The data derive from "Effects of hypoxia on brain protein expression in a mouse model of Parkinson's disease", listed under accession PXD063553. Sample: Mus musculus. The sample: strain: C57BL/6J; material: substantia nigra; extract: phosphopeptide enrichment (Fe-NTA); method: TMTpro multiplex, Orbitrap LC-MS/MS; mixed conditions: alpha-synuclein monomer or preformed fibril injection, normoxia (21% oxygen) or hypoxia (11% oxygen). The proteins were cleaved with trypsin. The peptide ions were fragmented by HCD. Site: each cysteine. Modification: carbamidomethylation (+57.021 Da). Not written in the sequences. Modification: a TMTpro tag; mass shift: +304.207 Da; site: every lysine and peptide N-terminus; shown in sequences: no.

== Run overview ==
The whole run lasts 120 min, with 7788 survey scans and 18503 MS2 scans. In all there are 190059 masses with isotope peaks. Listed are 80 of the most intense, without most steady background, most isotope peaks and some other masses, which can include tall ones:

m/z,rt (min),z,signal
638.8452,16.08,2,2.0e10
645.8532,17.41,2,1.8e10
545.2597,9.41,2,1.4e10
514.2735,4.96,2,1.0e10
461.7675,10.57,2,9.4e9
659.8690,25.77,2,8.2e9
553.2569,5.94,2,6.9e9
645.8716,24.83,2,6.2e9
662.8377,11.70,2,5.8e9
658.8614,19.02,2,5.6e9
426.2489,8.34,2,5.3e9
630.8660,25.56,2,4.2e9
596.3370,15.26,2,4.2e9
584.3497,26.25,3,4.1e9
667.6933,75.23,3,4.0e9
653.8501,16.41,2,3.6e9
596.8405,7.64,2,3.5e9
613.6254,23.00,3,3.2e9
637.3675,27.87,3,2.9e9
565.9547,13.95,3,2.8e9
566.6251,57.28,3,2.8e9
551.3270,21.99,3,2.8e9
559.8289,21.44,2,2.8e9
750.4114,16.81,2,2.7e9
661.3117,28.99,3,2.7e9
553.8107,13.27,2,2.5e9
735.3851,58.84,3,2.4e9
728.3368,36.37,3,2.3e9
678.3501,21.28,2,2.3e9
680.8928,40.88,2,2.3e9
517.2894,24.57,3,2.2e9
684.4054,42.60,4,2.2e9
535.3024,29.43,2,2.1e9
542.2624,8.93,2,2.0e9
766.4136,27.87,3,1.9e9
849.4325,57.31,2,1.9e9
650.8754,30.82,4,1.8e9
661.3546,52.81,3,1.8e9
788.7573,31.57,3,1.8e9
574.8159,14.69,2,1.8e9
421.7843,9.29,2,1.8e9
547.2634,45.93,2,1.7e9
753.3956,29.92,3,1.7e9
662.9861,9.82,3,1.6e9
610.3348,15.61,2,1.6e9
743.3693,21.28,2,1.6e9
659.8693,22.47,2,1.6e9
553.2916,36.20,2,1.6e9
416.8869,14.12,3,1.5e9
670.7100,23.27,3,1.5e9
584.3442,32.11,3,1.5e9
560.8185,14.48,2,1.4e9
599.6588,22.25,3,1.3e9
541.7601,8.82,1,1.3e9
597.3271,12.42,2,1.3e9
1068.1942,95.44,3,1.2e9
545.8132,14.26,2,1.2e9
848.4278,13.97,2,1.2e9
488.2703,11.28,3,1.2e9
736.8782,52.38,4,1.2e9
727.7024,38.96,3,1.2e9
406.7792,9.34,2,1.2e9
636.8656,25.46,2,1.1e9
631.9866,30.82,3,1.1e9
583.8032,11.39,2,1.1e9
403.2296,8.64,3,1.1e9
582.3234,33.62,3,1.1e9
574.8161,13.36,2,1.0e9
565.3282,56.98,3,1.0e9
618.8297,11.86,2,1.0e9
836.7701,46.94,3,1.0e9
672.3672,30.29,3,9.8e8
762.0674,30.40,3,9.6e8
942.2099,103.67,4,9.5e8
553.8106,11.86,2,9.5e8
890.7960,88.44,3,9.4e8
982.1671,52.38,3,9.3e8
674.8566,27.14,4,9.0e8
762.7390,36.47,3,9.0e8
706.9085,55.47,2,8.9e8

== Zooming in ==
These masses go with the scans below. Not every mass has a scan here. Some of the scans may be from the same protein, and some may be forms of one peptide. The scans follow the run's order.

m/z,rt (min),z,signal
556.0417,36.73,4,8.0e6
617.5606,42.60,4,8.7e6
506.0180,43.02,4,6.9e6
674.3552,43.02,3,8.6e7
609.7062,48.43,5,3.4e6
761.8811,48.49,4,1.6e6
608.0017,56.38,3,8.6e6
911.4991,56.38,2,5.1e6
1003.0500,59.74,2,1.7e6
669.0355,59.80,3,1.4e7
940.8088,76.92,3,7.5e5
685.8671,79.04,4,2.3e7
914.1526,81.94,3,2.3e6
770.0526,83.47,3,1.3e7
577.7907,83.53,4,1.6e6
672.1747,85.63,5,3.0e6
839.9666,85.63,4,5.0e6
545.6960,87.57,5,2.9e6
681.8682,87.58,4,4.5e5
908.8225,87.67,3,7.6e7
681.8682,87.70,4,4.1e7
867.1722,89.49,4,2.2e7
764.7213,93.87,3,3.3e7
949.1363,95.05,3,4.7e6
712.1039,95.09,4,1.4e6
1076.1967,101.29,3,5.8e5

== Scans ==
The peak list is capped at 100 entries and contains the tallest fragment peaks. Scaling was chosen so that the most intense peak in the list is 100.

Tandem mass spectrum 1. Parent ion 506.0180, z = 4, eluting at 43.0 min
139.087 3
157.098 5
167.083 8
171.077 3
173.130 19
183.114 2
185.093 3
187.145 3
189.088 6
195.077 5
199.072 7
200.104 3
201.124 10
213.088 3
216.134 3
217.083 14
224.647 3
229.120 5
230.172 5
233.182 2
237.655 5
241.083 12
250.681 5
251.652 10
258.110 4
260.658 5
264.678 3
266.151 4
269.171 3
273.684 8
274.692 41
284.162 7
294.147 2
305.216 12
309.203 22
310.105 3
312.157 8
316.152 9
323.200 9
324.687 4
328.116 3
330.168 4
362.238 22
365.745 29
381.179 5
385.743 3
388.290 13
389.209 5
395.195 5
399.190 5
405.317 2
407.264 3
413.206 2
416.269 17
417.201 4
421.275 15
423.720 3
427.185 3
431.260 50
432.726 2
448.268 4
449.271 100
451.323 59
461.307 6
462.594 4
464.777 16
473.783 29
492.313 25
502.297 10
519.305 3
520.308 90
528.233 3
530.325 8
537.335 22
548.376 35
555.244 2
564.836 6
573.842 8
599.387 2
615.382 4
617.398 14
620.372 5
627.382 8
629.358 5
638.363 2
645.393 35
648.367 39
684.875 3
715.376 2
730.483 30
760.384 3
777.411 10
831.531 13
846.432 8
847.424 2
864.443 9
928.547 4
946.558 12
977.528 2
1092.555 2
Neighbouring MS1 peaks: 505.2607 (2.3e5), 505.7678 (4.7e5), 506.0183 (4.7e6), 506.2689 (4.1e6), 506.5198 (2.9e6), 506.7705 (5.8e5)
Putative peptide: GSAQESLDTIS(ph)PK
Assignment confidence: high
Lower-ranked matches: none
Protein: Microtubule-associated protein 2 (Map2, P20357)
Fragment assignments:
SL-CO internal: 173.13
SL-H2O internal: 183.11
ES-CO internal: 189.09
ES-H2O internal: 199.07
AQ internal: 200.10
SL internal: 201.12
ES internal: 217.08
LD internal: 229.12
QE internal: 258.11
y2++: 274.69
whole tag: 305.22
y3-H3PO4++: 309.20
ESL-H2O internal: 312.16
SLD internal: 316.15
ESL internal: 330.17
b1+: 362.24
y4-H3PO4++: 365.75
y5-H3PO4++: 416.27
SLDT internal: 417.20
a2+: 421.28
b2-H2O+: 431.26
b2+: 449.27
y1+: 451.32
y6-H3PO4++: 473.78
a3+: 492.31
b3-H2O+: 502.30
b3+: 520.31
y7-H3PO4++: 530.33
y2+: 548.38
y8-H3PO4++: 573.84
y3-H3PO4+: 617.40
a4+: 620.37
y9-H3PO4++: 638.36
b4+: 648.37
y3+: 715.38
y4-H3PO4+: 730.48
b5-NH3+: 760.38
b5+: 777.41
y5-H3PO4+: 831.53
b6-H2O+: 846.43
b6-NH3+: 847.42
b6+: 864.44
y6-H3PO4+: 946.56
b7+: 977.53
b8+: 1092.56

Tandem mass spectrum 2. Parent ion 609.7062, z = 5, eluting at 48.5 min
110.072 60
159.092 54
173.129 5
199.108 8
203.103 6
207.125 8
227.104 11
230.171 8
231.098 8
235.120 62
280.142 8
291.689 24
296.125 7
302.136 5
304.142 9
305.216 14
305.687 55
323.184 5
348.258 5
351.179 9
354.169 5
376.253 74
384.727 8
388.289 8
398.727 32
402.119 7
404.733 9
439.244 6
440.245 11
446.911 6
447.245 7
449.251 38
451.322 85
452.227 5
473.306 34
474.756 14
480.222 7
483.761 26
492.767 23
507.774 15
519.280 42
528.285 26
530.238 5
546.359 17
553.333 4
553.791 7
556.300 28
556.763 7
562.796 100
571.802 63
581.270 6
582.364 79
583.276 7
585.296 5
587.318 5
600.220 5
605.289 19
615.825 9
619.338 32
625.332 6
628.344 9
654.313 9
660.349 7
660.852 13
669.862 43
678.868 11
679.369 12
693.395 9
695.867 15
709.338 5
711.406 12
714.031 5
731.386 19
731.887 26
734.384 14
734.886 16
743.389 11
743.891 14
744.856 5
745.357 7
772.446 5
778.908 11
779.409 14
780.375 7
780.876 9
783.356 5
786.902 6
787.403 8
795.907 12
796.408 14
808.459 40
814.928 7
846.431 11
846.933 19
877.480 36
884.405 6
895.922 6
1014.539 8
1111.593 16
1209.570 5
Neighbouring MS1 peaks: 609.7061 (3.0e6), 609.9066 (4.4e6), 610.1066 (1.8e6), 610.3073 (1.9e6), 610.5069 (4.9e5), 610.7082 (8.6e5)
Putative peptide: APHWTSASLTEAAAHPHS(ph)PEMK
Assignment confidence: high
Lower-ranked matches: none
Protein: Microtubule-associated protein 2 (Map2, P20357)
Fragment assignments:
immonium H: 110.07
immonium W: 159.09
PE-CO internal: 199.11
TE-CO internal: 203.10
PH-CO internal: 207.13
PE internal: 227.10
TE internal: 231.10
PH internal: 235.12
AAH internal: 280.14
y2++: 291.69
TEA internal: 302.14
whole tag: 305.22
b3++: 305.69
a1+: 348.26
AAAH internal: 351.18
b1+: 376.25
b4++: 398.73
PHS(ph) internal: 402.12
y4++: 404.73
y5-H3PO4++: 439.24
b5-H2O++: 440.25
b5++: 449.25
y1+: 451.32
b2+: 473.31
b6-H2O++: 483.76
b6++: 492.77
y6-H3PO4++: 507.77
b7-H2O++: 519.28
b7++: 528.29
y7-H3PO4++: 556.30
y6++: 556.76
b8-H2O++: 562.80
b8++: 571.80
y2+: 582.36
y7++: 605.29
b9-H2O++: 619.34
b9++: 628.34
y9-H3PO4++: 660.35
b10-H2O++: 669.86
b10++: 678.87
b10++ isotope: 679.37
y3-H2O+: 693.40
y10-H3PO4++: 695.87
y9++: 709.34
y3+: 711.41
y11-H3PO4++: 731.39
y11-H3PO4++ isotope: 731.89
b11-H2O++: 734.38
b11-H2O++ isotope: 734.89
b11++: 743.39
b11++ isotope: 743.89
y10++: 744.86
y10++ isotope: 745.36
b12++: 778.91
b12++ isotope: 779.41
y11++: 780.38
y11++ isotope: 780.88
y12-H3PO4++: 795.91
y12-H3PO4++ isotope: 796.41
y4+: 808.46
y13-H3PO4++: 846.43
y13-H3PO4++ isotope: 846.93
y5-H3PO4+: 877.48
y6-H3PO4+: 1014.54
y7-H3PO4+: 1111.59
y7+: 1209.57

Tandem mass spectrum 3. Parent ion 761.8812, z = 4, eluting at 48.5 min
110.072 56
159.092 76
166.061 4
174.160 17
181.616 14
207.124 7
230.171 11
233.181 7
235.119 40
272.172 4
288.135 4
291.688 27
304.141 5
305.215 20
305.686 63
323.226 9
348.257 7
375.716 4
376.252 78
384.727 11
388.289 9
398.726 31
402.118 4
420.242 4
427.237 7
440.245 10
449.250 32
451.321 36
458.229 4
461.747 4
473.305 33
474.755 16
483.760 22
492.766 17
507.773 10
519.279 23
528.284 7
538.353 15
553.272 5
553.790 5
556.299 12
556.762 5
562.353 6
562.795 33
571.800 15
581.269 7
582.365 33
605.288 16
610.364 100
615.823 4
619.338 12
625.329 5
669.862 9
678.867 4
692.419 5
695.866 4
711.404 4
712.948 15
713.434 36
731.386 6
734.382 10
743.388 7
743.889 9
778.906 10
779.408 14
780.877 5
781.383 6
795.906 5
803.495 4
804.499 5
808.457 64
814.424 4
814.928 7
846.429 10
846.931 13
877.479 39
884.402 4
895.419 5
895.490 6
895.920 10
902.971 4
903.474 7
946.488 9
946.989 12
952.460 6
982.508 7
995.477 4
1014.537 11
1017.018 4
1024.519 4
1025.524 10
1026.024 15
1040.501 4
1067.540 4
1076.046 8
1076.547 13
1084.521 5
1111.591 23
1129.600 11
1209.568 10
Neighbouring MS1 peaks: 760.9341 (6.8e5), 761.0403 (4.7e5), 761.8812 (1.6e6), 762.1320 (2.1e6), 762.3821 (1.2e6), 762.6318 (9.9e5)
The same neutral mass as scan 2, at another charge and at about the same time. Recurring here: scan 2's b12++, y1+, y2+, y3+, y4+, y6++, y7+ and y7++.
Putative peptide: APHWTSASLTEAAAHPHS(ph)PEMK
Assignment confidence: high
Lower-ranked matches: none
Protein: Microtubule-associated protein 2 (Map2, P20357)
Fragment assignments:
immonium H: 110.07
immonium W: 159.09
PH-CO internal: 207.12
PH internal: 235.12
WT internal: 288.14
whole tag: 305.22
b3++: 305.69
a1+: 348.26
b1+: 376.25
b4++: 398.73
PHS(ph) internal: 402.12
b5-H2O++: 440.25
b5++: 449.25
y1+: 451.32
b2+: 473.31
b6-H2O++: 483.76
b6++: 492.77
y6-H3PO4++: 507.77
b7-H2O++: 519.28
b7++: 528.28
y7-H3PO4++: 556.30
y6++: 556.76
b8-H2O++: 562.80
b8++: 571.80
y2+: 582.37
y7++: 605.29
b3+: 610.36
b9-H2O++: 619.34
b10-H2O++: 669.86
b10++: 678.87
y10-H3PO4++: 695.87
y3+: 711.40
y11-H3PO4++: 731.39
b11-H2O++: 734.38
b11++: 743.39
b11++ isotope: 743.89
b12++: 778.91
b12++ isotope: 779.41
y12-H3PO4++: 795.91
y4+: 808.46
b13++: 814.42
b13++ isotope: 814.93
y13-H3PO4++: 846.43
y13-H3PO4++ isotope: 846.93
y5-H3PO4+: 877.48
y13++: 895.42
y13++ isotope: 895.92
y14-H3PO4++: 902.97
y14-H3PO4++ isotope: 903.47
y15-H3PO4++: 946.49
y15-H3PO4++ isotope: 946.99
y15++: 995.48
y6-H3PO4+: 1014.54
y17-H3PO4++: 1025.52
y17-H3PO4++ isotope: 1026.02
y18-H3PO4++: 1076.05
y18-H3PO4++ isotope: 1076.55
y7-H3PO4+: 1111.59
y7+: 1209.57

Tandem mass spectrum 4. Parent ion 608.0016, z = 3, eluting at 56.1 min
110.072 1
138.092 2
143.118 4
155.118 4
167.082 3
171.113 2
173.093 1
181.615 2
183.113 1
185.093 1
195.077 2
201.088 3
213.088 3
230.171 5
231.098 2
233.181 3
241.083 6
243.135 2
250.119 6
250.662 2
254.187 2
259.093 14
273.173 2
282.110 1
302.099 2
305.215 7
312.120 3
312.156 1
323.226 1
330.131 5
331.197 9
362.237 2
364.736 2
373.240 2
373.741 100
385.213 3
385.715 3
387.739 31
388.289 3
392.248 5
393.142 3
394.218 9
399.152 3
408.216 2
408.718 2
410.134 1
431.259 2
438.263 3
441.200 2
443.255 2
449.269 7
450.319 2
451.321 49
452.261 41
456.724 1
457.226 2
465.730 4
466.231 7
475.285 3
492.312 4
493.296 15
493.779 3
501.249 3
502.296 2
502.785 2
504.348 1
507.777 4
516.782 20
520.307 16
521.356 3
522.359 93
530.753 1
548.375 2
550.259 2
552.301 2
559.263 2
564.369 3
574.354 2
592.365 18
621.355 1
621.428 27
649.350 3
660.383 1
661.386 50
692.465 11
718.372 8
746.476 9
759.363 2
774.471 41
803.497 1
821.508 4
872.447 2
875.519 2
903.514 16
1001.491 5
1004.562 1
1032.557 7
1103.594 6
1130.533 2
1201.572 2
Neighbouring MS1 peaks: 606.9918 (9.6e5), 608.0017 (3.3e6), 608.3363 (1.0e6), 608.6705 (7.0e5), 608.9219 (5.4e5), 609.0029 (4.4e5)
Putative peptide: STVS(ph)IEEAVAK
Assignment confidence: high
Lower-ranked matches: none
Protein: Microtubule-associated protein 2 (Map2, P20357)
Fragment assignments:
AV-CO internal: 143.12
AV internal: 171.11
EA-CO internal: 173.09
EA internal: 201.09
EE-CO internal: 231.10
EE-H2O internal: 241.08
IE internal: 243.14
EE internal: 259.09
whole tag: 305.22
EEA-H2O internal: 312.12
EEA internal: 330.13
b1+: 392.25
S(ph)IE internal: 410.13
y1+: 451.32
b2-H2O+: 475.29
b2+: 493.30
y2-H2O+: 504.35
y2+: 522.36
a3+: 564.37
b3-H2O+: 574.35
b3+: 592.37
y3+: 621.43
b4-H3PO4+: 661.39
y4+: 692.47
b4+: 759.36
b5-H3PO4+: 774.47
y5-H2O+: 803.50
y5+: 821.51
b5+: 872.45
b6-H3PO4+: 903.51
b6+: 1001.49
b7-H3PO4+: 1032.56
b8-H3PO4+: 1103.59
b7+: 1130.53
b8+: 1201.57

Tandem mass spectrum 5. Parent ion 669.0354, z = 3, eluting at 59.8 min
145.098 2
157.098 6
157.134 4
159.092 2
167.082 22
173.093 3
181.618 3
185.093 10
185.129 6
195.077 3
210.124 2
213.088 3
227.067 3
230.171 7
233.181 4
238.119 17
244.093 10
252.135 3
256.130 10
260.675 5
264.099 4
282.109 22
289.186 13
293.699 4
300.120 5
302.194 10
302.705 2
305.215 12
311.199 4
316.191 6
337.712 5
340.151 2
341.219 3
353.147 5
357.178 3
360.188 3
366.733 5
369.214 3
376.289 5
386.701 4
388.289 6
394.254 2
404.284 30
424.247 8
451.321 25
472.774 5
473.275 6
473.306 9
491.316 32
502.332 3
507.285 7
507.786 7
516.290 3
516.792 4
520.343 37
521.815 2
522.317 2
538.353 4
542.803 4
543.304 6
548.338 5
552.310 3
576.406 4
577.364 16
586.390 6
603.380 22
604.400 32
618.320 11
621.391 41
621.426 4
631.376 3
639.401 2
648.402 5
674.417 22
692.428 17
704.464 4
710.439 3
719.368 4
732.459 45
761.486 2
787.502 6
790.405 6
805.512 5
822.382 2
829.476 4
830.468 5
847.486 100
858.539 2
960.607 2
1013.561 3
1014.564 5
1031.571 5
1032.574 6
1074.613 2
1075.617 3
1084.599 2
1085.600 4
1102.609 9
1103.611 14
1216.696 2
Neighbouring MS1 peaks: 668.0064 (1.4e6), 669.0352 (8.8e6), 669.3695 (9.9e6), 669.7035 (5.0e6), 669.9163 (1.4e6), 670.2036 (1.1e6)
Putative peptide: VSLQDPSALATS(ph)K
Assignment confidence: high
Lower-ranked matches: none
Protein: Microtubule-associated protein 2 (Map2, P20357)
Fragment assignments:
AT-CO internal: 145.10
PS-CO internal: 157.10
AL-CO internal: 157.13
PS-H2O internal: 167.08
AT internal: 173.09
PS internal: 185.09
AL internal: 185.13
DP internal: 213.09
PSA-H2O internal: 238.12
QD internal: 244.09
PSA internal: 256.13
y2-H3PO4++: 260.68
DPS-H2O internal: 282.11
DPS internal: 300.12
whole tag: 305.22
y3-H3PO4++: 311.20
LQD internal: 357.18
y3++: 360.19
PSAL internal: 369.21
a1+: 376.29
y4-H2O++: 386.70
b1+: 404.28
y1+: 451.32
b2-H2O+: 473.31
b2+: 491.32
y2-H3PO4+: 520.34
a3+: 576.41
b3-H2O+: 586.39
b3+: 604.40
y2+: 618.32
y3-H3PO4+: 621.39
y4-H3PO4+: 692.43
a4+: 704.46
y3+: 719.37
b4+: 732.46
y4+: 790.41
y5-H3PO4+: 805.51
b5-H2O+: 829.48
b5+: 847.49
b7-H2O+: 1013.56
b7+: 1031.57
b7+ isotope: 1032.57
a8+: 1074.61
b8-H2O+: 1084.60
b8+: 1102.61

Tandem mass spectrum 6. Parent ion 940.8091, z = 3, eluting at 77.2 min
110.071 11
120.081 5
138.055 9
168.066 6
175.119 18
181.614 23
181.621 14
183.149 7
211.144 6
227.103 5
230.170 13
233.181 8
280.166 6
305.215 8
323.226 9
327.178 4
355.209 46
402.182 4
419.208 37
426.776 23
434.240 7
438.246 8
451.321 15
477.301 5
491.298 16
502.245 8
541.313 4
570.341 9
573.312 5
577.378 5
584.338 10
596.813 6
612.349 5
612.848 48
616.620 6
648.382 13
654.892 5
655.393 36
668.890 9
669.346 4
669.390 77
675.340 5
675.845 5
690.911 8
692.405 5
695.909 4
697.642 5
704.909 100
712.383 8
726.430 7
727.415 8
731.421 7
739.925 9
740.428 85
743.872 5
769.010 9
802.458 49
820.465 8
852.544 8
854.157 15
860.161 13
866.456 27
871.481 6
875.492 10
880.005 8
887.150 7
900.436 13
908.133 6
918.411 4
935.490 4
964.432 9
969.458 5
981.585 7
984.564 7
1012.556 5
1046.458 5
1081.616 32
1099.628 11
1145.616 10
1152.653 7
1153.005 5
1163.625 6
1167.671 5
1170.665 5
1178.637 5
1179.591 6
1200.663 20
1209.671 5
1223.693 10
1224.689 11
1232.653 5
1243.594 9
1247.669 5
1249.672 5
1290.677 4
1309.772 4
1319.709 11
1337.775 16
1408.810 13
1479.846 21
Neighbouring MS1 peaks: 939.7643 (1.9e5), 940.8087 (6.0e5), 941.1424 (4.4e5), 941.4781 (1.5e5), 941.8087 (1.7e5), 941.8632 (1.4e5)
Putative peptide: KDEWGLAAPIS(ph)PGPLT(ph)PM(ox)R
Assignment confidence: high
Lower-ranked matches: none
Protein: Microtubule-associated protein 2 (Map2, P20357)
Fragment assignments:
y1+: 175.12
PI-CO internal: 183.15
PI internal: 211.14
whole tag: 305.22
y3-CH4SO+: 355.21
y3-NH3+: 402.18
y3+: 419.21
b2++: 426.78
b3++: 491.30
y4-H3PO4+: 502.25
b4++: 584.34
b5++: 612.85
b6++: 669.39
b7-H2O++: 695.91
b7++: 704.91
y6-H3PO4+: 712.38
b8-H2O++: 731.42
b8++: 740.43
b2+: 852.54
y8-H3PO4+: 866.46
b11-H3PO4++: 880.01
y8-CH4SO+: 900.44
y8+: 964.43
b3+: 981.59
b4+: 1167.67
b5+: 1224.69
y11-H3PO4+: 1243.59
a6+: 1309.77
b6+: 1337.78
b7+: 1408.81
b8+: 1479.85

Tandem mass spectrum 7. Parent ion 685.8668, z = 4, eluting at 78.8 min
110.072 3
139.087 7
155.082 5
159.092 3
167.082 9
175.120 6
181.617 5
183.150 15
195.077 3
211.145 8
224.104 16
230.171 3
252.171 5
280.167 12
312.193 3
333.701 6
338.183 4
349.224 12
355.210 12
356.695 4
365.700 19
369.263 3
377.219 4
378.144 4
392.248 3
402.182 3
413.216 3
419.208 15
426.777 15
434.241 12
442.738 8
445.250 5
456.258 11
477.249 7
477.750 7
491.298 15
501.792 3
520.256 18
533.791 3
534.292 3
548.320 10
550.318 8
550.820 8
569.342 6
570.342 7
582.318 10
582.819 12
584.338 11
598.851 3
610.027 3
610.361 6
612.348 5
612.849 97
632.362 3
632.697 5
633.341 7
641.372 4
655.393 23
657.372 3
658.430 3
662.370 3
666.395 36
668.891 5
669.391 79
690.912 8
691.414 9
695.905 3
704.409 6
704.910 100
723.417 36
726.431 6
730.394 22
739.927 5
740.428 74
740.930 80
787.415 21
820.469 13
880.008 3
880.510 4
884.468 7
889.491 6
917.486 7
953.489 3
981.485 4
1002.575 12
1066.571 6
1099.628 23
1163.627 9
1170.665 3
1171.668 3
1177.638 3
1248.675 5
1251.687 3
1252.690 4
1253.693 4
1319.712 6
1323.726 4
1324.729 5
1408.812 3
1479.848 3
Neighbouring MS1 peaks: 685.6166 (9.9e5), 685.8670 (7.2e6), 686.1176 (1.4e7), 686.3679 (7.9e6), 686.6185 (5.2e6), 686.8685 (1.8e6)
Compared with scan 6, this peptide measures about 79.97 Da lighter. The peaks in common include that scan's b5++, b6++, b7+, b7++, b8+, b8++, y1+ and y3+. Shifted by that mass: that scan's y8+ to 884.47.
Putative peptide: KDEWGLAAPIS(ph)PGPLTPM(ox)R
Assignment confidence: high
Lower-ranked matches: none
Protein: Microtubule-associated protein 2 (Map2, P20357)
Fragment assignments:
PG internal: 155.08
immonium W: 159.09
y1+: 175.12
PI-CO internal: 183.15
PI internal: 211.15
PLT internal: 312.19
y6-CH4SO++: 333.70
y3-CH4SO+: 355.21
y6-H2O++: 356.70
y6++: 365.70
b1++: 369.26
PIS(ph) internal: 378.14
y3-NH3+: 402.18
y3+: 419.21
b2++: 426.78
y8++: 442.74
y4-CH4SO+: 456.26
y9-H3PO4++: 477.25
y9-H3PO4++ isotope: 477.75
b3++: 491.30
y4+: 520.26
y10-H3PO4++: 533.79
y10-H3PO4++ isotope: 534.29
y5-CH4SO+: 569.34
y11-H3PO4++: 582.32
y11-H3PO4++ isotope: 582.82
b4++: 584.34
b5++: 612.85
y5+: 633.34
y6-CH4SO+: 666.40
b6++: 669.39
b7-H2O++: 695.91
b7++: 704.91
y7-CH4SO+: 723.42
y6+: 730.39
b8++: 740.43
b8++ isotope: 740.93
y7+: 787.42
y8-CH4SO+: 820.47
b11-H3PO4++: 880.01
b11-H3PO4++ isotope: 880.51
y8+: 884.47
y9-H3PO4+: 953.49
y10-H3PO4+: 1066.57
y11-H3PO4+: 1163.63
b7+: 1408.81
b8+: 1479.85

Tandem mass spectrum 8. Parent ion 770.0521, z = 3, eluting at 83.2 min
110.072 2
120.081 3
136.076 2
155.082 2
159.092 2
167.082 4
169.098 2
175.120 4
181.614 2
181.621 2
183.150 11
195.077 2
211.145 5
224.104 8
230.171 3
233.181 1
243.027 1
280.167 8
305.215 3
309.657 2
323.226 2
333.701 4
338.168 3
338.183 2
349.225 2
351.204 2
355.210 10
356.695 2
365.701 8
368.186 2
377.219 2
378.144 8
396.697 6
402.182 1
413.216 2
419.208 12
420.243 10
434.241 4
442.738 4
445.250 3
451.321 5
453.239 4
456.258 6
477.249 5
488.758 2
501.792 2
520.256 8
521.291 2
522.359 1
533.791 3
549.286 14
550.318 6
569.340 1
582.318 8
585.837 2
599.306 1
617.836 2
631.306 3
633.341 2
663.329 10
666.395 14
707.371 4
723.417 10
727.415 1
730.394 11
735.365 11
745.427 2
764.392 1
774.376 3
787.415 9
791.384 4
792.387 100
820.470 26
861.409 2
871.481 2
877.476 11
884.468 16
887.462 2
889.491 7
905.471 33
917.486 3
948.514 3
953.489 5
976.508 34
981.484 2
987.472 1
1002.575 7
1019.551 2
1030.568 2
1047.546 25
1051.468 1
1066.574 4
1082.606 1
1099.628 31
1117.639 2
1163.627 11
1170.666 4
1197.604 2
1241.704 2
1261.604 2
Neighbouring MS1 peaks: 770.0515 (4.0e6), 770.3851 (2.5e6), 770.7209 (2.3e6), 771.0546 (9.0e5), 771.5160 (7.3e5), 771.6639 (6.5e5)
Relative to scan 7, the neutral mass is about 432.30 Da lighter. Shared peaks include scan 7's y3+, y4+, y5+, y6+, y6++, y7+, y8+ and y8++. Shifted by that mass: that scan's b7+ to 976.51 (b6+ here), b8+ to 1047.55 (b7+ here).
Putative peptide: DEWGLAAPIS(ph)PGPLTPM(ox)R
Assignment confidence: high
Lower-ranked matches: none
Protein: Microtubule-associated protein 2 (Map2, P20357)
Fragment assignments:
PG internal: 155.08
immonium W: 159.09
AP internal: 169.10
y1+: 175.12
PI-CO internal: 183.15
PI internal: 211.15
whole tag: 305.22
y6-CH4SO++: 333.70
y3-CH4SO+: 355.21
y6-H2O++: 356.70
y6++: 365.70
PIS(ph) internal: 378.14
y3-NH3+: 402.18
y3+: 419.21
b1+: 420.24
y8++: 442.74
y4-CH4SO+: 456.26
y9-H3PO4++: 477.25
y4+: 520.26
a2+: 521.29
y10-H3PO4++: 533.79
b2+: 549.29
y5-CH4SO+: 569.34
y11-H3PO4++: 582.32
y11-CH4SO++: 599.31
y12-H3PO4++: 617.84
y11++: 631.31
y5+: 633.34
y6-CH4SO+: 666.40
a3+: 707.37
y7-CH4SO+: 723.42
y6+: 730.39
b3+: 735.37
a4+: 764.39
b4-H2O+: 774.38
y7+: 787.42
b4+: 792.39
y8-CH4SO+: 820.47
a5+: 877.48
y8+: 884.47
b5-H2O+: 887.46
b5+: 905.47
a6+: 948.51
y9-H3PO4+: 953.49
b6+: 976.51
y9-CH4SO+: 987.47
a7+: 1019.55
b7+: 1047.55
y9+: 1051.47
y10-H3PO4+: 1066.57
y11-H3PO4+: 1163.63
y11-CH4SO+: 1197.60
y11+: 1261.60

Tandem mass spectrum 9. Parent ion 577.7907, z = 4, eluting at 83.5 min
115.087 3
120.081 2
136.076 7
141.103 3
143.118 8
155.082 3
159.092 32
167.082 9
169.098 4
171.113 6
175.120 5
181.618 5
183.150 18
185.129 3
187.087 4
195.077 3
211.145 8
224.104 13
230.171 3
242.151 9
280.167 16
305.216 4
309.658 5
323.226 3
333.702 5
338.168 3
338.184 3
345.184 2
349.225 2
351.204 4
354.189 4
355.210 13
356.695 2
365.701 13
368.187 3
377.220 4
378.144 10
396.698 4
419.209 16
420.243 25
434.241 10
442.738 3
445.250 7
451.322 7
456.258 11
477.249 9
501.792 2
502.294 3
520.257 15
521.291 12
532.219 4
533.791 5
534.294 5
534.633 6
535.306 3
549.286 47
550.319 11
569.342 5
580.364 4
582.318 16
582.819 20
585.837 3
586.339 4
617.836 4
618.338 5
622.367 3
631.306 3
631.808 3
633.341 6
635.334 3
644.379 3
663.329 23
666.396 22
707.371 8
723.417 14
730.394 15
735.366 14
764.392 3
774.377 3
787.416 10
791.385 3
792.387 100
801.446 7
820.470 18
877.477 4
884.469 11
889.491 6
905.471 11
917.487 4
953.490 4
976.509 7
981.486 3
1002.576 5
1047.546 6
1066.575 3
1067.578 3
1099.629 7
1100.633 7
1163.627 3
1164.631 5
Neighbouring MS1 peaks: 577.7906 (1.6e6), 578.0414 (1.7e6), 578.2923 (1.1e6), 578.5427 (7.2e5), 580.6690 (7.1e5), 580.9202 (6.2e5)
The same neutral mass as scan 8, in a different charge state and at about the same time. Shared peaks include that scan's y4+, y5+, y6+, y6++, y7+, y8+, y8++ and y11++.
Putative peptide: DEWGLAAPIS(ph)PGPLTPM(ox)R
Assignment confidence: high
Lower-ranked matches: none
Protein: Microtubule-associated protein 2 (Map2, P20357)
Fragment assignments:
AP-CO internal: 141.10
GL-CO internal: 143.12
PG internal: 155.08
immonium W: 159.09
AP internal: 169.10
GL internal: 171.11
y1+: 175.12
PI-CO internal: 183.15
LA internal: 185.13
PI internal: 211.15
GLA internal: 242.15
whole tag: 305.22
y6-CH4SO++: 333.70
y3-CH4SO+: 355.21
y6-H2O++: 356.70
y6++: 365.70
PIS(ph) internal: 378.14
y3+: 419.21
b1+: 420.24
y8++: 442.74
y4-CH4SO+: 456.26
y9-H3PO4++: 477.25
y4+: 520.26
a2+: 521.29
PIS(ph)PG internal: 532.22
y10-H3PO4++: 533.79
y10-H3PO4++ isotope: 534.29
b2+: 549.29
y5-CH4SO+: 569.34
y11-H3PO4++: 582.32
y11-H3PO4++ isotope: 582.82
y12-H3PO4++: 617.84
y12-H3PO4++ isotope: 618.34
y11++: 631.31
y11++ isotope: 631.81
y5+: 633.34
y6-CH4SO+: 666.40
a3+: 707.37
y7-CH4SO+: 723.42
y6+: 730.39
b3+: 735.37
a4+: 764.39
b4-H2O+: 774.38
y7+: 787.42
b4+: 792.39
y8-CH4SO+: 820.47
a5+: 877.48
y8+: 884.47
b5+: 905.47
y9-H3PO4+: 953.49
b6+: 976.51
b7+: 1047.55
y10-H3PO4+: 1066.58
y10-H3PO4+ isotope: 1067.58
y11-H3PO4+: 1163.63
y11-H3PO4+ isotope: 1164.63

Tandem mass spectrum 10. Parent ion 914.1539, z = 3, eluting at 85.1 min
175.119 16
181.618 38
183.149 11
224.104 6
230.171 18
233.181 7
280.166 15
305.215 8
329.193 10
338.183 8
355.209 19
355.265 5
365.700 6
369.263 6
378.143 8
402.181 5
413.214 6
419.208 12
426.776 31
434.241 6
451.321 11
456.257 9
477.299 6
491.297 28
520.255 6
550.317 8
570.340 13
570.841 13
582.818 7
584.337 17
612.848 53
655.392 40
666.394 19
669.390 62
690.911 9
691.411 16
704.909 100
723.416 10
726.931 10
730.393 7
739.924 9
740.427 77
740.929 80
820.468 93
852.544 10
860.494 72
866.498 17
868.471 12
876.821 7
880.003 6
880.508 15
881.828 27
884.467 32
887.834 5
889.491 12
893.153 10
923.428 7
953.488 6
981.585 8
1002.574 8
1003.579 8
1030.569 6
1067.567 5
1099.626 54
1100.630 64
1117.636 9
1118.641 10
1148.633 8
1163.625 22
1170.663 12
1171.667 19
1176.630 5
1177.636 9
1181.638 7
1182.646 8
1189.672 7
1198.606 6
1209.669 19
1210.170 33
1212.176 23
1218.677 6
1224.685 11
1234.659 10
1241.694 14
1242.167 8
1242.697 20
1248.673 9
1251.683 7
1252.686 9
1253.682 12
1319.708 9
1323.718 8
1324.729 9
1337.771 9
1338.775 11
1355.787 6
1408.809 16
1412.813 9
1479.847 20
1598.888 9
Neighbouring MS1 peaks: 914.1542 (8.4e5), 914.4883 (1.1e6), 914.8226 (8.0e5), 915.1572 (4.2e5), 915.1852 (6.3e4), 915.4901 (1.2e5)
The same neutral mass as scan 7, at another charge, but 6 min later. Shared peaks include scan 7's b8+, b8++, y1+, y3+, y4+, y6+, y6++ and y8+.
Putative peptide: KDEWGLAAPIS(ph)PGPLTPM(ox)R
Assignment confidence: high
Lower-ranked matches: none
Protein: Microtubule-associated protein 2 (Map2, P20357)
Fragment assignments:
y1+: 175.12
whole tag: 305.22
y3-CH4SO+: 355.21
y6++: 365.70
b1++: 369.26
PIS(ph) internal: 378.14
y3-NH3+: 402.18
y3+: 419.21
b2++: 426.78
y4-CH4SO+: 456.26
b3++: 491.30
y4+: 520.26
b4++: 584.34
b5++: 612.85
y6-CH4SO+: 666.39
b6++: 669.39
b7++: 704.91
y7-CH4SO+: 723.42
y6+: 730.39
b8++: 740.43
b8++ isotope: 740.93
y8-CH4SO+: 820.47
b2+: 852.54
b11-H3PO4++: 880.00
y8+: 884.47
y9-H3PO4+: 953.49
b3+: 981.59
y11-H3PO4+: 1163.63
b5+: 1224.69
y12-H3PO4+: 1234.66
b6+: 1337.77
b6+ isotope: 1338.78
b7+: 1408.81
b8+: 1479.85

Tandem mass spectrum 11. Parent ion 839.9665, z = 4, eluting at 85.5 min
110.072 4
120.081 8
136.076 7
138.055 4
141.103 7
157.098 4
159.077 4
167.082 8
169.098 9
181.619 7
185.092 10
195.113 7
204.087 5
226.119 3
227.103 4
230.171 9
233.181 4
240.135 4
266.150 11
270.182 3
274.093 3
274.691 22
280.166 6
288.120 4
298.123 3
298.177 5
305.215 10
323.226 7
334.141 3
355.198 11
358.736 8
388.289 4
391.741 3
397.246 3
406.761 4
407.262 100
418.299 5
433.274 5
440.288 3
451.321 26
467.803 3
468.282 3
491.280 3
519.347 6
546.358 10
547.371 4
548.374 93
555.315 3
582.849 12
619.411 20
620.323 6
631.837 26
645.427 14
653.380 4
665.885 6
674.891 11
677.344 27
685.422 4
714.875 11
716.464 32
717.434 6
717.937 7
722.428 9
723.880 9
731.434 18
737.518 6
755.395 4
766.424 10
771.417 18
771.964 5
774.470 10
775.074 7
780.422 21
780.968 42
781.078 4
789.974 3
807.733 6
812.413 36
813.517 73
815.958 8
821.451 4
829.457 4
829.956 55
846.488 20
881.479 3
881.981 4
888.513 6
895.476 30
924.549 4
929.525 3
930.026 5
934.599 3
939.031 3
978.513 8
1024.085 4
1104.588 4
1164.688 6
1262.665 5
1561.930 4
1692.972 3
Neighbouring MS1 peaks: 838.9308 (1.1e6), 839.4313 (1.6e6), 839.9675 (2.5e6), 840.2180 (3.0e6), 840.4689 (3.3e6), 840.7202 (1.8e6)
Putative peptide: KQS(ph)TEPSIVMPSIGLSAEPPAPK
Assignment confidence: fairly high
Lower-ranked matches: none
Protein: Microtubule-associated protein 2 (Map2, P20357)
Fragment assignments:
PA-CO internal: 141.10
PS-CO internal: 157.10
SA internal: 159.08
PS-H2O internal: 167.08
PA internal: 169.10
PS internal: 185.09
PP internal: 195.11
EP internal: 227.10
PPA internal: 266.15
y2++: 274.69
PSI-H2O internal: 280.17
SAE internal: 288.12
PSI internal: 298.18
whole tag: 305.22
PSIG internal: 355.20
y4++: 358.74
PSIV internal: 397.25
y5++: 407.26
y1+: 451.32
b3-H3PO4++: 467.80
PSIGL internal: 468.28
y2+: 548.37
PSIGLS internal: 555.32
b5-H3PO4++: 582.85
y3+: 619.41
b5++: 631.84
b7-H3PO4++: 674.89
b7-H2O++: 714.88
y4+: 716.46
b7++: 723.88
b8-H3PO4++: 731.43
b1+: 737.52
b8-H2O++: 771.42
b8++: 780.42
b9-H3PO4++: 780.97
y5+: 813.52
b9-NH3++: 821.45
b9++: 829.96
b10-H3PO4++: 846.49
b10++: 895.48
y6-H2O+: 924.55
b3-H3PO4+: 934.60
b12-H2O++: 978.51
b5-H3PO4+: 1164.69
b5+: 1262.67

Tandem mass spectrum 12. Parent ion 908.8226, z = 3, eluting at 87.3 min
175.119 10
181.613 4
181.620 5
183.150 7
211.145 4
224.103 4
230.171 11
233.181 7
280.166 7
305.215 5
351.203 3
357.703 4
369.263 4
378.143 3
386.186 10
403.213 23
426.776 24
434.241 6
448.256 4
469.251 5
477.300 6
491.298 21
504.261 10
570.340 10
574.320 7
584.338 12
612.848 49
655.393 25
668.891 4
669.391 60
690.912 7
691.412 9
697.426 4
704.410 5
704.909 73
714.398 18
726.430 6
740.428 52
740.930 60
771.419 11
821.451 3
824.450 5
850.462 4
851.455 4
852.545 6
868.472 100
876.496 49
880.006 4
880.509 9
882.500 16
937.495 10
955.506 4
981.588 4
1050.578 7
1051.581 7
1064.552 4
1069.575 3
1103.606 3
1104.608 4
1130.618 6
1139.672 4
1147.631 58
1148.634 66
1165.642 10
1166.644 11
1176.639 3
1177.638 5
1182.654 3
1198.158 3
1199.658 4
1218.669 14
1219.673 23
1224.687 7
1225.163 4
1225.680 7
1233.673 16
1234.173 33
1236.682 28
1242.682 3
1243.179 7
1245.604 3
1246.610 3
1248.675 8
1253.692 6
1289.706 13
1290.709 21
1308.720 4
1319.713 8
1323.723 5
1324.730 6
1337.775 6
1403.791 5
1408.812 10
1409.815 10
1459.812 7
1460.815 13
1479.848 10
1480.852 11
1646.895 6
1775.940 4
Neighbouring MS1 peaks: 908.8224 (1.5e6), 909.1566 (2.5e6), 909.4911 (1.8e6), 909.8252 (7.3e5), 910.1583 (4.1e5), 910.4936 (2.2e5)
Against scan 7, this peptide measures about 15.99 Da lighter. Shared peaks include that scan's b4++, b5++, b6++, b7+, b7++, b8+, b8++ and y1+. Moved by the same mass, divided by the ion's charge: scan 7's y3+ to 403.21, y4+ to 504.26, y6+ to 714.40, y6++ to 357.70, y7+ to 771.42.
Putative peptide: KDEWGLAAPIS(ph)PGPLTPMR
Assignment confidence: high
Lower-ranked matches: none
Protein: Microtubule-associated protein 2 (Map2, P20357)
Fragment assignments:
y1+: 175.12
PI-CO internal: 183.15
PI internal: 211.15
whole tag: 305.22
y6++: 357.70
b1++: 369.26
PIS(ph) internal: 378.14
y3-NH3+: 386.19
y3+: 403.21
b2++: 426.78
y9-H3PO4++: 469.25
b3++: 491.30
y4+: 504.26
y11-H3PO4++: 574.32
b4++: 584.34
b5++: 612.85
b6++: 669.39
b7++: 704.91
y6+: 714.40
b8++: 740.43
b8++ isotope: 740.93
y7+: 771.42
y8-H2O+: 850.46
b2+: 852.55
y8+: 868.47
b11-H3PO4++: 880.01
y9-H3PO4+: 937.50
b3+: 981.59
y10-H3PO4+: 1050.58
y10-H3PO4+ isotope: 1051.58
y11-H3PO4+: 1147.63
y11-H3PO4+ isotope: 1148.63
y12-H3PO4+: 1218.67
b5+: 1224.69
b5+ isotope: 1225.68
y11+: 1245.60
y11+ isotope: 1246.61
y13-H3PO4+: 1289.71
b6+: 1337.78
b7+: 1408.81
b7+ isotope: 1409.82
y15-H3PO4+: 1459.81
y15-H3PO4+ isotope: 1460.82
b8+: 1479.85
b8+ isotope: 1480.85

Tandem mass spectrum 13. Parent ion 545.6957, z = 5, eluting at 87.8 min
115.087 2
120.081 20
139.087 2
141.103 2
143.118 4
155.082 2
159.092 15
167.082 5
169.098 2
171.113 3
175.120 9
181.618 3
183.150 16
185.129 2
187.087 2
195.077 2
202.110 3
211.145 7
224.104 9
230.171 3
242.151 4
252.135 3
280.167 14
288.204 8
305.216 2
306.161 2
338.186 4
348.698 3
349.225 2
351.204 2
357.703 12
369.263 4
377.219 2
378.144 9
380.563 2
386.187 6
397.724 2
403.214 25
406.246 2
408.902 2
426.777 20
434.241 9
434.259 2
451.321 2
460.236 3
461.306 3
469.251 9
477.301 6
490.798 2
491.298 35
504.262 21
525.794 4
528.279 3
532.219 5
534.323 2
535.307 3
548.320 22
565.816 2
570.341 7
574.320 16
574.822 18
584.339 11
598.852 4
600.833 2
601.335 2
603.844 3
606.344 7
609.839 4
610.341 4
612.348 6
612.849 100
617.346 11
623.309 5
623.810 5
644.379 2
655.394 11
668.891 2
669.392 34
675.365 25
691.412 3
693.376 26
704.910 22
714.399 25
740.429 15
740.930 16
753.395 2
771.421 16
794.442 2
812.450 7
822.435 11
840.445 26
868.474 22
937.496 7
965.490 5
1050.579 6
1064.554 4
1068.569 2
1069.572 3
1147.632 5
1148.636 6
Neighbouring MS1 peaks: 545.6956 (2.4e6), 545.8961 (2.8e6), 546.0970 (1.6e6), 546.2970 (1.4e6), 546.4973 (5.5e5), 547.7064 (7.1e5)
Same neutral mass as scan 12, in a different charge state and at about the same time. The peaks in common include scan 12's b8++, y1+, y3+, y4+, y6+, y6++, y7+ and y8+.
Putative peptide: KDEWGLAAPIS(ph)PGPLTPMR
Assignment confidence: high
Lower-ranked matches: none
Protein: Microtubule-associated protein 2 (Map2, P20357)
Fragment assignments:
AP-CO internal: 141.10
GL-CO internal: 143.12
PG internal: 155.08
immonium W: 159.09
AP internal: 169.10
GL internal: 171.11
y1+: 175.12
PI-CO internal: 183.15
LA internal: 185.13
y3++: 202.11
PI internal: 211.15
GLA internal: 242.15
PGP internal: 252.14
whole tag: 305.22
y2+: 306.16
y6-H2O++: 348.70
y6++: 357.70
b1++: 369.26
PIS(ph) internal: 378.14
y3-NH3+: 386.19
y3+: 403.21
b2++: 426.78
y9-H3PO4++: 469.25
b3++: 491.30
y4+: 504.26
y10-H3PO4++: 525.79
PIS(ph)PG internal: 532.22
y11-H3PO4++: 574.32
y11-H3PO4++ isotope: 574.82
b4++: 584.34
b5-H2O++: 603.84
y12-H3PO4++: 609.84
y12-H3PO4++ isotope: 610.34
b5++: 612.85
y5+: 617.35
y11++: 623.31
y11++ isotope: 623.81
b6++: 669.39
b7++: 704.91
y6+: 714.40
b8++: 740.43
b8++ isotope: 740.93
y7+: 771.42
y8+: 868.47
y9-H3PO4+: 937.50
y10-H3PO4+: 1050.58
y11-H3PO4+: 1147.63
y11-H3PO4+ isotope: 1148.64

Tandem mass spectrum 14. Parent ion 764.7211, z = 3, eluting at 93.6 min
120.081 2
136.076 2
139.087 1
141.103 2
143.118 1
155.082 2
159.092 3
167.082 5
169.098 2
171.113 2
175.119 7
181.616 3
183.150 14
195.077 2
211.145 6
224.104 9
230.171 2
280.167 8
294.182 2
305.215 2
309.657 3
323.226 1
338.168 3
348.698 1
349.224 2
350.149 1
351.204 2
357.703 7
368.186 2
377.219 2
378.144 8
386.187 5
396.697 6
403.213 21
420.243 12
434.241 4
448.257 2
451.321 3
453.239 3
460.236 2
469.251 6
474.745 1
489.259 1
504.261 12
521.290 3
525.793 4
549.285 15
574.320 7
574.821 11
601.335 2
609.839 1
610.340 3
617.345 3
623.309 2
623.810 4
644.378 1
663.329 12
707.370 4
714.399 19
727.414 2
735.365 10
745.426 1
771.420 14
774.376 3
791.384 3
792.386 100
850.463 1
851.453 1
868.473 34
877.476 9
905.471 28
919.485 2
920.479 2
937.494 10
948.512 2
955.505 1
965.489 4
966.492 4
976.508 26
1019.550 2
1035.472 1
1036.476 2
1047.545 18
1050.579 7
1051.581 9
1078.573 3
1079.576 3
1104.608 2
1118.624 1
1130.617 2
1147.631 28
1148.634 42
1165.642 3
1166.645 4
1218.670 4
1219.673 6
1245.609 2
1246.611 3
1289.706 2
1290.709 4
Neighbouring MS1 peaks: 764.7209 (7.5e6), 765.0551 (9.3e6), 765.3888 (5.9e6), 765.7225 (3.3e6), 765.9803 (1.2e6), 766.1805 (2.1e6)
Relative to scan 9, the neutral mass is about 15.99 Da lighter. The peaks in common include that scan's b1+, b2+, b3+, b4+, b5+, b6+, b7+ and y1+. Moved by the same mass, divided by the ion's charge: scan 9's y3+ to 403.21, y4+ to 504.26, y5+ to 617.35, y6+ to 714.40, y6++ to 357.70.
Putative peptide: DEWGLAAPIS(ph)PGPLTPMR
Assignment confidence: high
Lower-ranked matches: none
Protein: Microtubule-associated protein 2 (Map2, P20357)
Fragment assignments:
AP-CO internal: 141.10
GL-CO internal: 143.12
PG internal: 155.08
immonium W: 159.09
AP internal: 169.10
GL internal: 171.11
y1+: 175.12
PI-CO internal: 183.15
PI internal: 211.15
whole tag: 305.22
y6-H2O++: 348.70
y6++: 357.70
PIS(ph) internal: 378.14
y3-NH3+: 386.19
y3+: 403.21
b1+: 420.24
y9-H3PO4++: 469.25
y4+: 504.26
a2+: 521.29
y10-H3PO4++: 525.79
b2+: 549.29
y11-H3PO4++: 574.32
y12-H3PO4++: 609.84
y5+: 617.35
y11++: 623.31
a3+: 707.37
y6+: 714.40
b3+: 735.37
y7+: 771.42
b4-H2O+: 774.38
b4+: 792.39
y8-H2O+: 850.46
y8-NH3+: 851.45
y8+: 868.47
a5+: 877.48
b5+: 905.47
y9-H3PO4+: 937.49
a6+: 948.51
b6+: 976.51
a7+: 1019.55
y9+: 1035.47
y9+ isotope: 1036.48
b7+: 1047.55
y10-H3PO4+: 1050.58
y11-H3PO4+: 1147.63
y12-H3PO4+: 1218.67
y12-H3PO4+ isotope: 1219.67
y11+: 1245.61
y11+ isotope: 1246.61
y13-H3PO4+: 1289.71

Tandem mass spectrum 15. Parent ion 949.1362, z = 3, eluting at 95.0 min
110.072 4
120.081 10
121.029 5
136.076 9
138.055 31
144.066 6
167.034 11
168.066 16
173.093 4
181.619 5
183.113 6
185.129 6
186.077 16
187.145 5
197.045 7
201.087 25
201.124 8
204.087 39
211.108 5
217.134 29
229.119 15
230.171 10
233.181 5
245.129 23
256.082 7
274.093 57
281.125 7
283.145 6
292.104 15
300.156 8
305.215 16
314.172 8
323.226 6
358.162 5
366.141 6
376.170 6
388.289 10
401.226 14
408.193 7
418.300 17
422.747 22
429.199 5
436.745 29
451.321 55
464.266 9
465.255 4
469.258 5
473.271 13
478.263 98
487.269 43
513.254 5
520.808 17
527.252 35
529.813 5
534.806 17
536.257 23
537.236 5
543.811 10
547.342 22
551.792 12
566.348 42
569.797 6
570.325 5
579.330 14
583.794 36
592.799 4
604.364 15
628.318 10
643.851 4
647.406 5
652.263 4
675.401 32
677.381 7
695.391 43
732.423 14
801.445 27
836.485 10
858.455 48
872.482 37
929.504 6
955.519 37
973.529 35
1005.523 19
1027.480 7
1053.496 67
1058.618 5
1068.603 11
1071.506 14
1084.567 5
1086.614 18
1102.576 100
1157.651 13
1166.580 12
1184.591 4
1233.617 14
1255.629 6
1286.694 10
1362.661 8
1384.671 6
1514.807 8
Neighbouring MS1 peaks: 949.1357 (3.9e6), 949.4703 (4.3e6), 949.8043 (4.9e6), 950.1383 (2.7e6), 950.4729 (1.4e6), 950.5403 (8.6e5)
Putative peptide: LEGAGS(ph)ATIAEVEMPFYEDK
Assignment confidence: high
Lower-ranked matches: none
Protein: Microtubule-associated protein 2 (Map2, P20357)
Fragment assignments:
immonium F: 120.08
immonium Y: 136.08
AT internal: 173.09
IA internal: 185.13
AE internal: 201.09
EV-CO internal: 201.12
EV-H2O internal: 211.11
PF-CO internal: 217.13
EV internal: 229.12
PF internal: 245.13
AEV internal: 300.16
whole tag: 305.22
IAE internal: 314.17
EVE internal: 358.16
MPF internal: 376.17
PFY internal: 408.19
b1+: 418.30
AEVE internal: 429.20
y1+: 451.32
PFYE internal: 537.24
b2+: 547.34
y6++: 551.79
y2+: 566.35
b3+: 604.36
a4+: 647.41
PFYED internal: 652.26
b4+: 675.40
y3-H2O+: 677.38
y3+: 695.39
b5+: 732.42
b6-H3PO4+: 801.45
y4+: 858.46
b7-H3PO4+: 872.48
b8-H3PO4+: 973.53
y5+: 1005.52
b8-H2O+: 1053.50
b8+: 1071.51
y6-H2O+: 1084.57
b9-H3PO4+: 1086.61
y6+: 1102.58
b10-H3PO4+: 1157.65
b9-H2O+: 1166.58
b9+: 1184.59
y7+: 1233.62
b10+: 1255.63
b11-H3PO4+: 1286.69
y8+: 1362.66
b11+: 1384.67
b13-H3PO4+: 1514.81

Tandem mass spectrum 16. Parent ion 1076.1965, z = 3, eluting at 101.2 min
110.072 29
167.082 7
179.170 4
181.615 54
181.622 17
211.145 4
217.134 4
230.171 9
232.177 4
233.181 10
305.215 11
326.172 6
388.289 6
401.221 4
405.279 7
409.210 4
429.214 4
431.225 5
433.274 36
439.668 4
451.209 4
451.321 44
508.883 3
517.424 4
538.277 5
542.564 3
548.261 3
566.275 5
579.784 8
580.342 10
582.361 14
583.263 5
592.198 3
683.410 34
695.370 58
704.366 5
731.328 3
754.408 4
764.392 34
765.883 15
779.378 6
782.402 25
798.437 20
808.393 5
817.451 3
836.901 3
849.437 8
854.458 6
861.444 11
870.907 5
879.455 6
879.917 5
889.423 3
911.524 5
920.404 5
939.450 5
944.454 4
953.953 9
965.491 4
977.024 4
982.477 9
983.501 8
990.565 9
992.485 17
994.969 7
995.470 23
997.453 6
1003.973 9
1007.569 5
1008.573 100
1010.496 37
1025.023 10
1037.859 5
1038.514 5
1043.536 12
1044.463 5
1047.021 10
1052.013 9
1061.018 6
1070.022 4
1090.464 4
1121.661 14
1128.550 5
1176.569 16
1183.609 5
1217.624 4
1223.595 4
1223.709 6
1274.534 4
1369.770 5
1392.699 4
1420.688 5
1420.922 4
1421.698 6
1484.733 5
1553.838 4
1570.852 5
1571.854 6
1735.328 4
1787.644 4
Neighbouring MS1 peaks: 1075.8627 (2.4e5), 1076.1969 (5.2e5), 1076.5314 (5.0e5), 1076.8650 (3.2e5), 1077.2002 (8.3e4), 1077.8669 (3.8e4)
Putative peptide: QFDSPMPS(ph)PFHGGSFTLPLDTMK isolated at M+1
Assignment confidence: high
Lower-ranked matches: none
Protein: Microtubule-associated protein 2 (Map2, P20357)
Fragment assignments:
immonium H: 110.07
LP internal: 211.15
whole tag: 305.22
PLD internal: 326.17
a1+: 405.28
b1+: 433.27
y1+: 451.32
b2+: 580.34
y2+: 582.36
PFHGGS internal: 583.26
y3+: 683.41
b3+: 695.37
a4+: 754.41
b4-H2O+: 764.39
b11-H3PO4++: 779.38
b4+: 782.40
y4+: 798.44
y13++: 854.46
b5-H2O+: 861.44
b5+: 879.46
b14-H3PO4++: 879.92
y5+: 911.52
y6-H2O+: 990.57
b6-H2O+: 992.49
b16-H3PO4++: 1003.97
y6+: 1008.57
b6+: 1010.50
y7+: 1121.66
b8-H3PO4+: 1176.57
y9+: 1369.77
b10-H3PO4+: 1420.69
b10-H3PO4+ isotope: 1421.70
y12+: 1570.85
y12+ isotope: 1571.85

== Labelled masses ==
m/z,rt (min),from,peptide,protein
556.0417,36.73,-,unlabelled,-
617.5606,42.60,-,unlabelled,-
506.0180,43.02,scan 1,GSAQESLDTIS(ph)PK,Map2
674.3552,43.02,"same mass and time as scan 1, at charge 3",GSAQESLDTIS(ph)PK,Map2
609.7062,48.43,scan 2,APHWTSASLTEAAAHPHS(ph)PEMK,Map2
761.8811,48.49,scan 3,APHWTSASLTEAAAHPHS(ph)PEMK,Map2
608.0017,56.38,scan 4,STVS(ph)IEEAVAK,Map2
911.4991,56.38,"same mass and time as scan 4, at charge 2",STVS(ph)IEEAVAK,Map2
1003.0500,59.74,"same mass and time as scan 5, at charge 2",VSLQDPSALATS(ph)K,Map2
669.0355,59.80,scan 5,VSLQDPSALATS(ph)K,Map2
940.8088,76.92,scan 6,KDEWGLAAPIS(ph)PGPLT(ph)PM(ox)R,Map2
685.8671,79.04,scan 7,KDEWGLAAPIS(ph)PGPLTPM(ox)R,Map2
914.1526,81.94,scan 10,KDEWGLAAPIS(ph)PGPLTPM(ox)R,Map2
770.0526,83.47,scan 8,DEWGLAAPIS(ph)PGPLTPM(ox)R,Map2
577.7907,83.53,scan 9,DEWGLAAPIS(ph)PGPLTPM(ox)R,Map2
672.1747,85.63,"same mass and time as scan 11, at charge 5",KQS(ph)TEPSIVMPSIGLSAEPPAPK,Map2
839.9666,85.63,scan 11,KQS(ph)TEPSIVMPSIGLSAEPPAPK,Map2
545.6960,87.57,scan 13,KDEWGLAAPIS(ph)PGPLTPMR,Map2
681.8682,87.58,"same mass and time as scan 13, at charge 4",KDEWGLAAPIS(ph)PGPLTPMR,Map2
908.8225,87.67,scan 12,KDEWGLAAPIS(ph)PGPLTPMR,Map2
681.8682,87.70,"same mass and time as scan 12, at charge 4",KDEWGLAAPIS(ph)PGPLTPMR,Map2
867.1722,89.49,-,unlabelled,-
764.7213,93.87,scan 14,DEWGLAAPIS(ph)PGPLTPMR,Map2
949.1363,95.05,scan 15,LEGAGS(ph)ATIAEVEMPFYEDK,Map2
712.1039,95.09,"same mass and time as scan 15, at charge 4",LEGAGS(ph)ATIAEVEMPFYEDK,Map2
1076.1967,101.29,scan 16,QFDSPMPS(ph)PFHGGSFTLPLDTMK isolated at M+1,Map2

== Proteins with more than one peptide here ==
- Scans 1, 2, 3, 4, 5, 6, 7, 8, 9, 10, 11, 12, 13, 14, 15 and 16: 9 peptides of Microtubule-associated protein 2 (Map2, P20357). These scans cover residues 11-32, 236-258, 273-291, 306-328, 350-362, 444-454, 545-564 and 598-610 of its 1828 residues.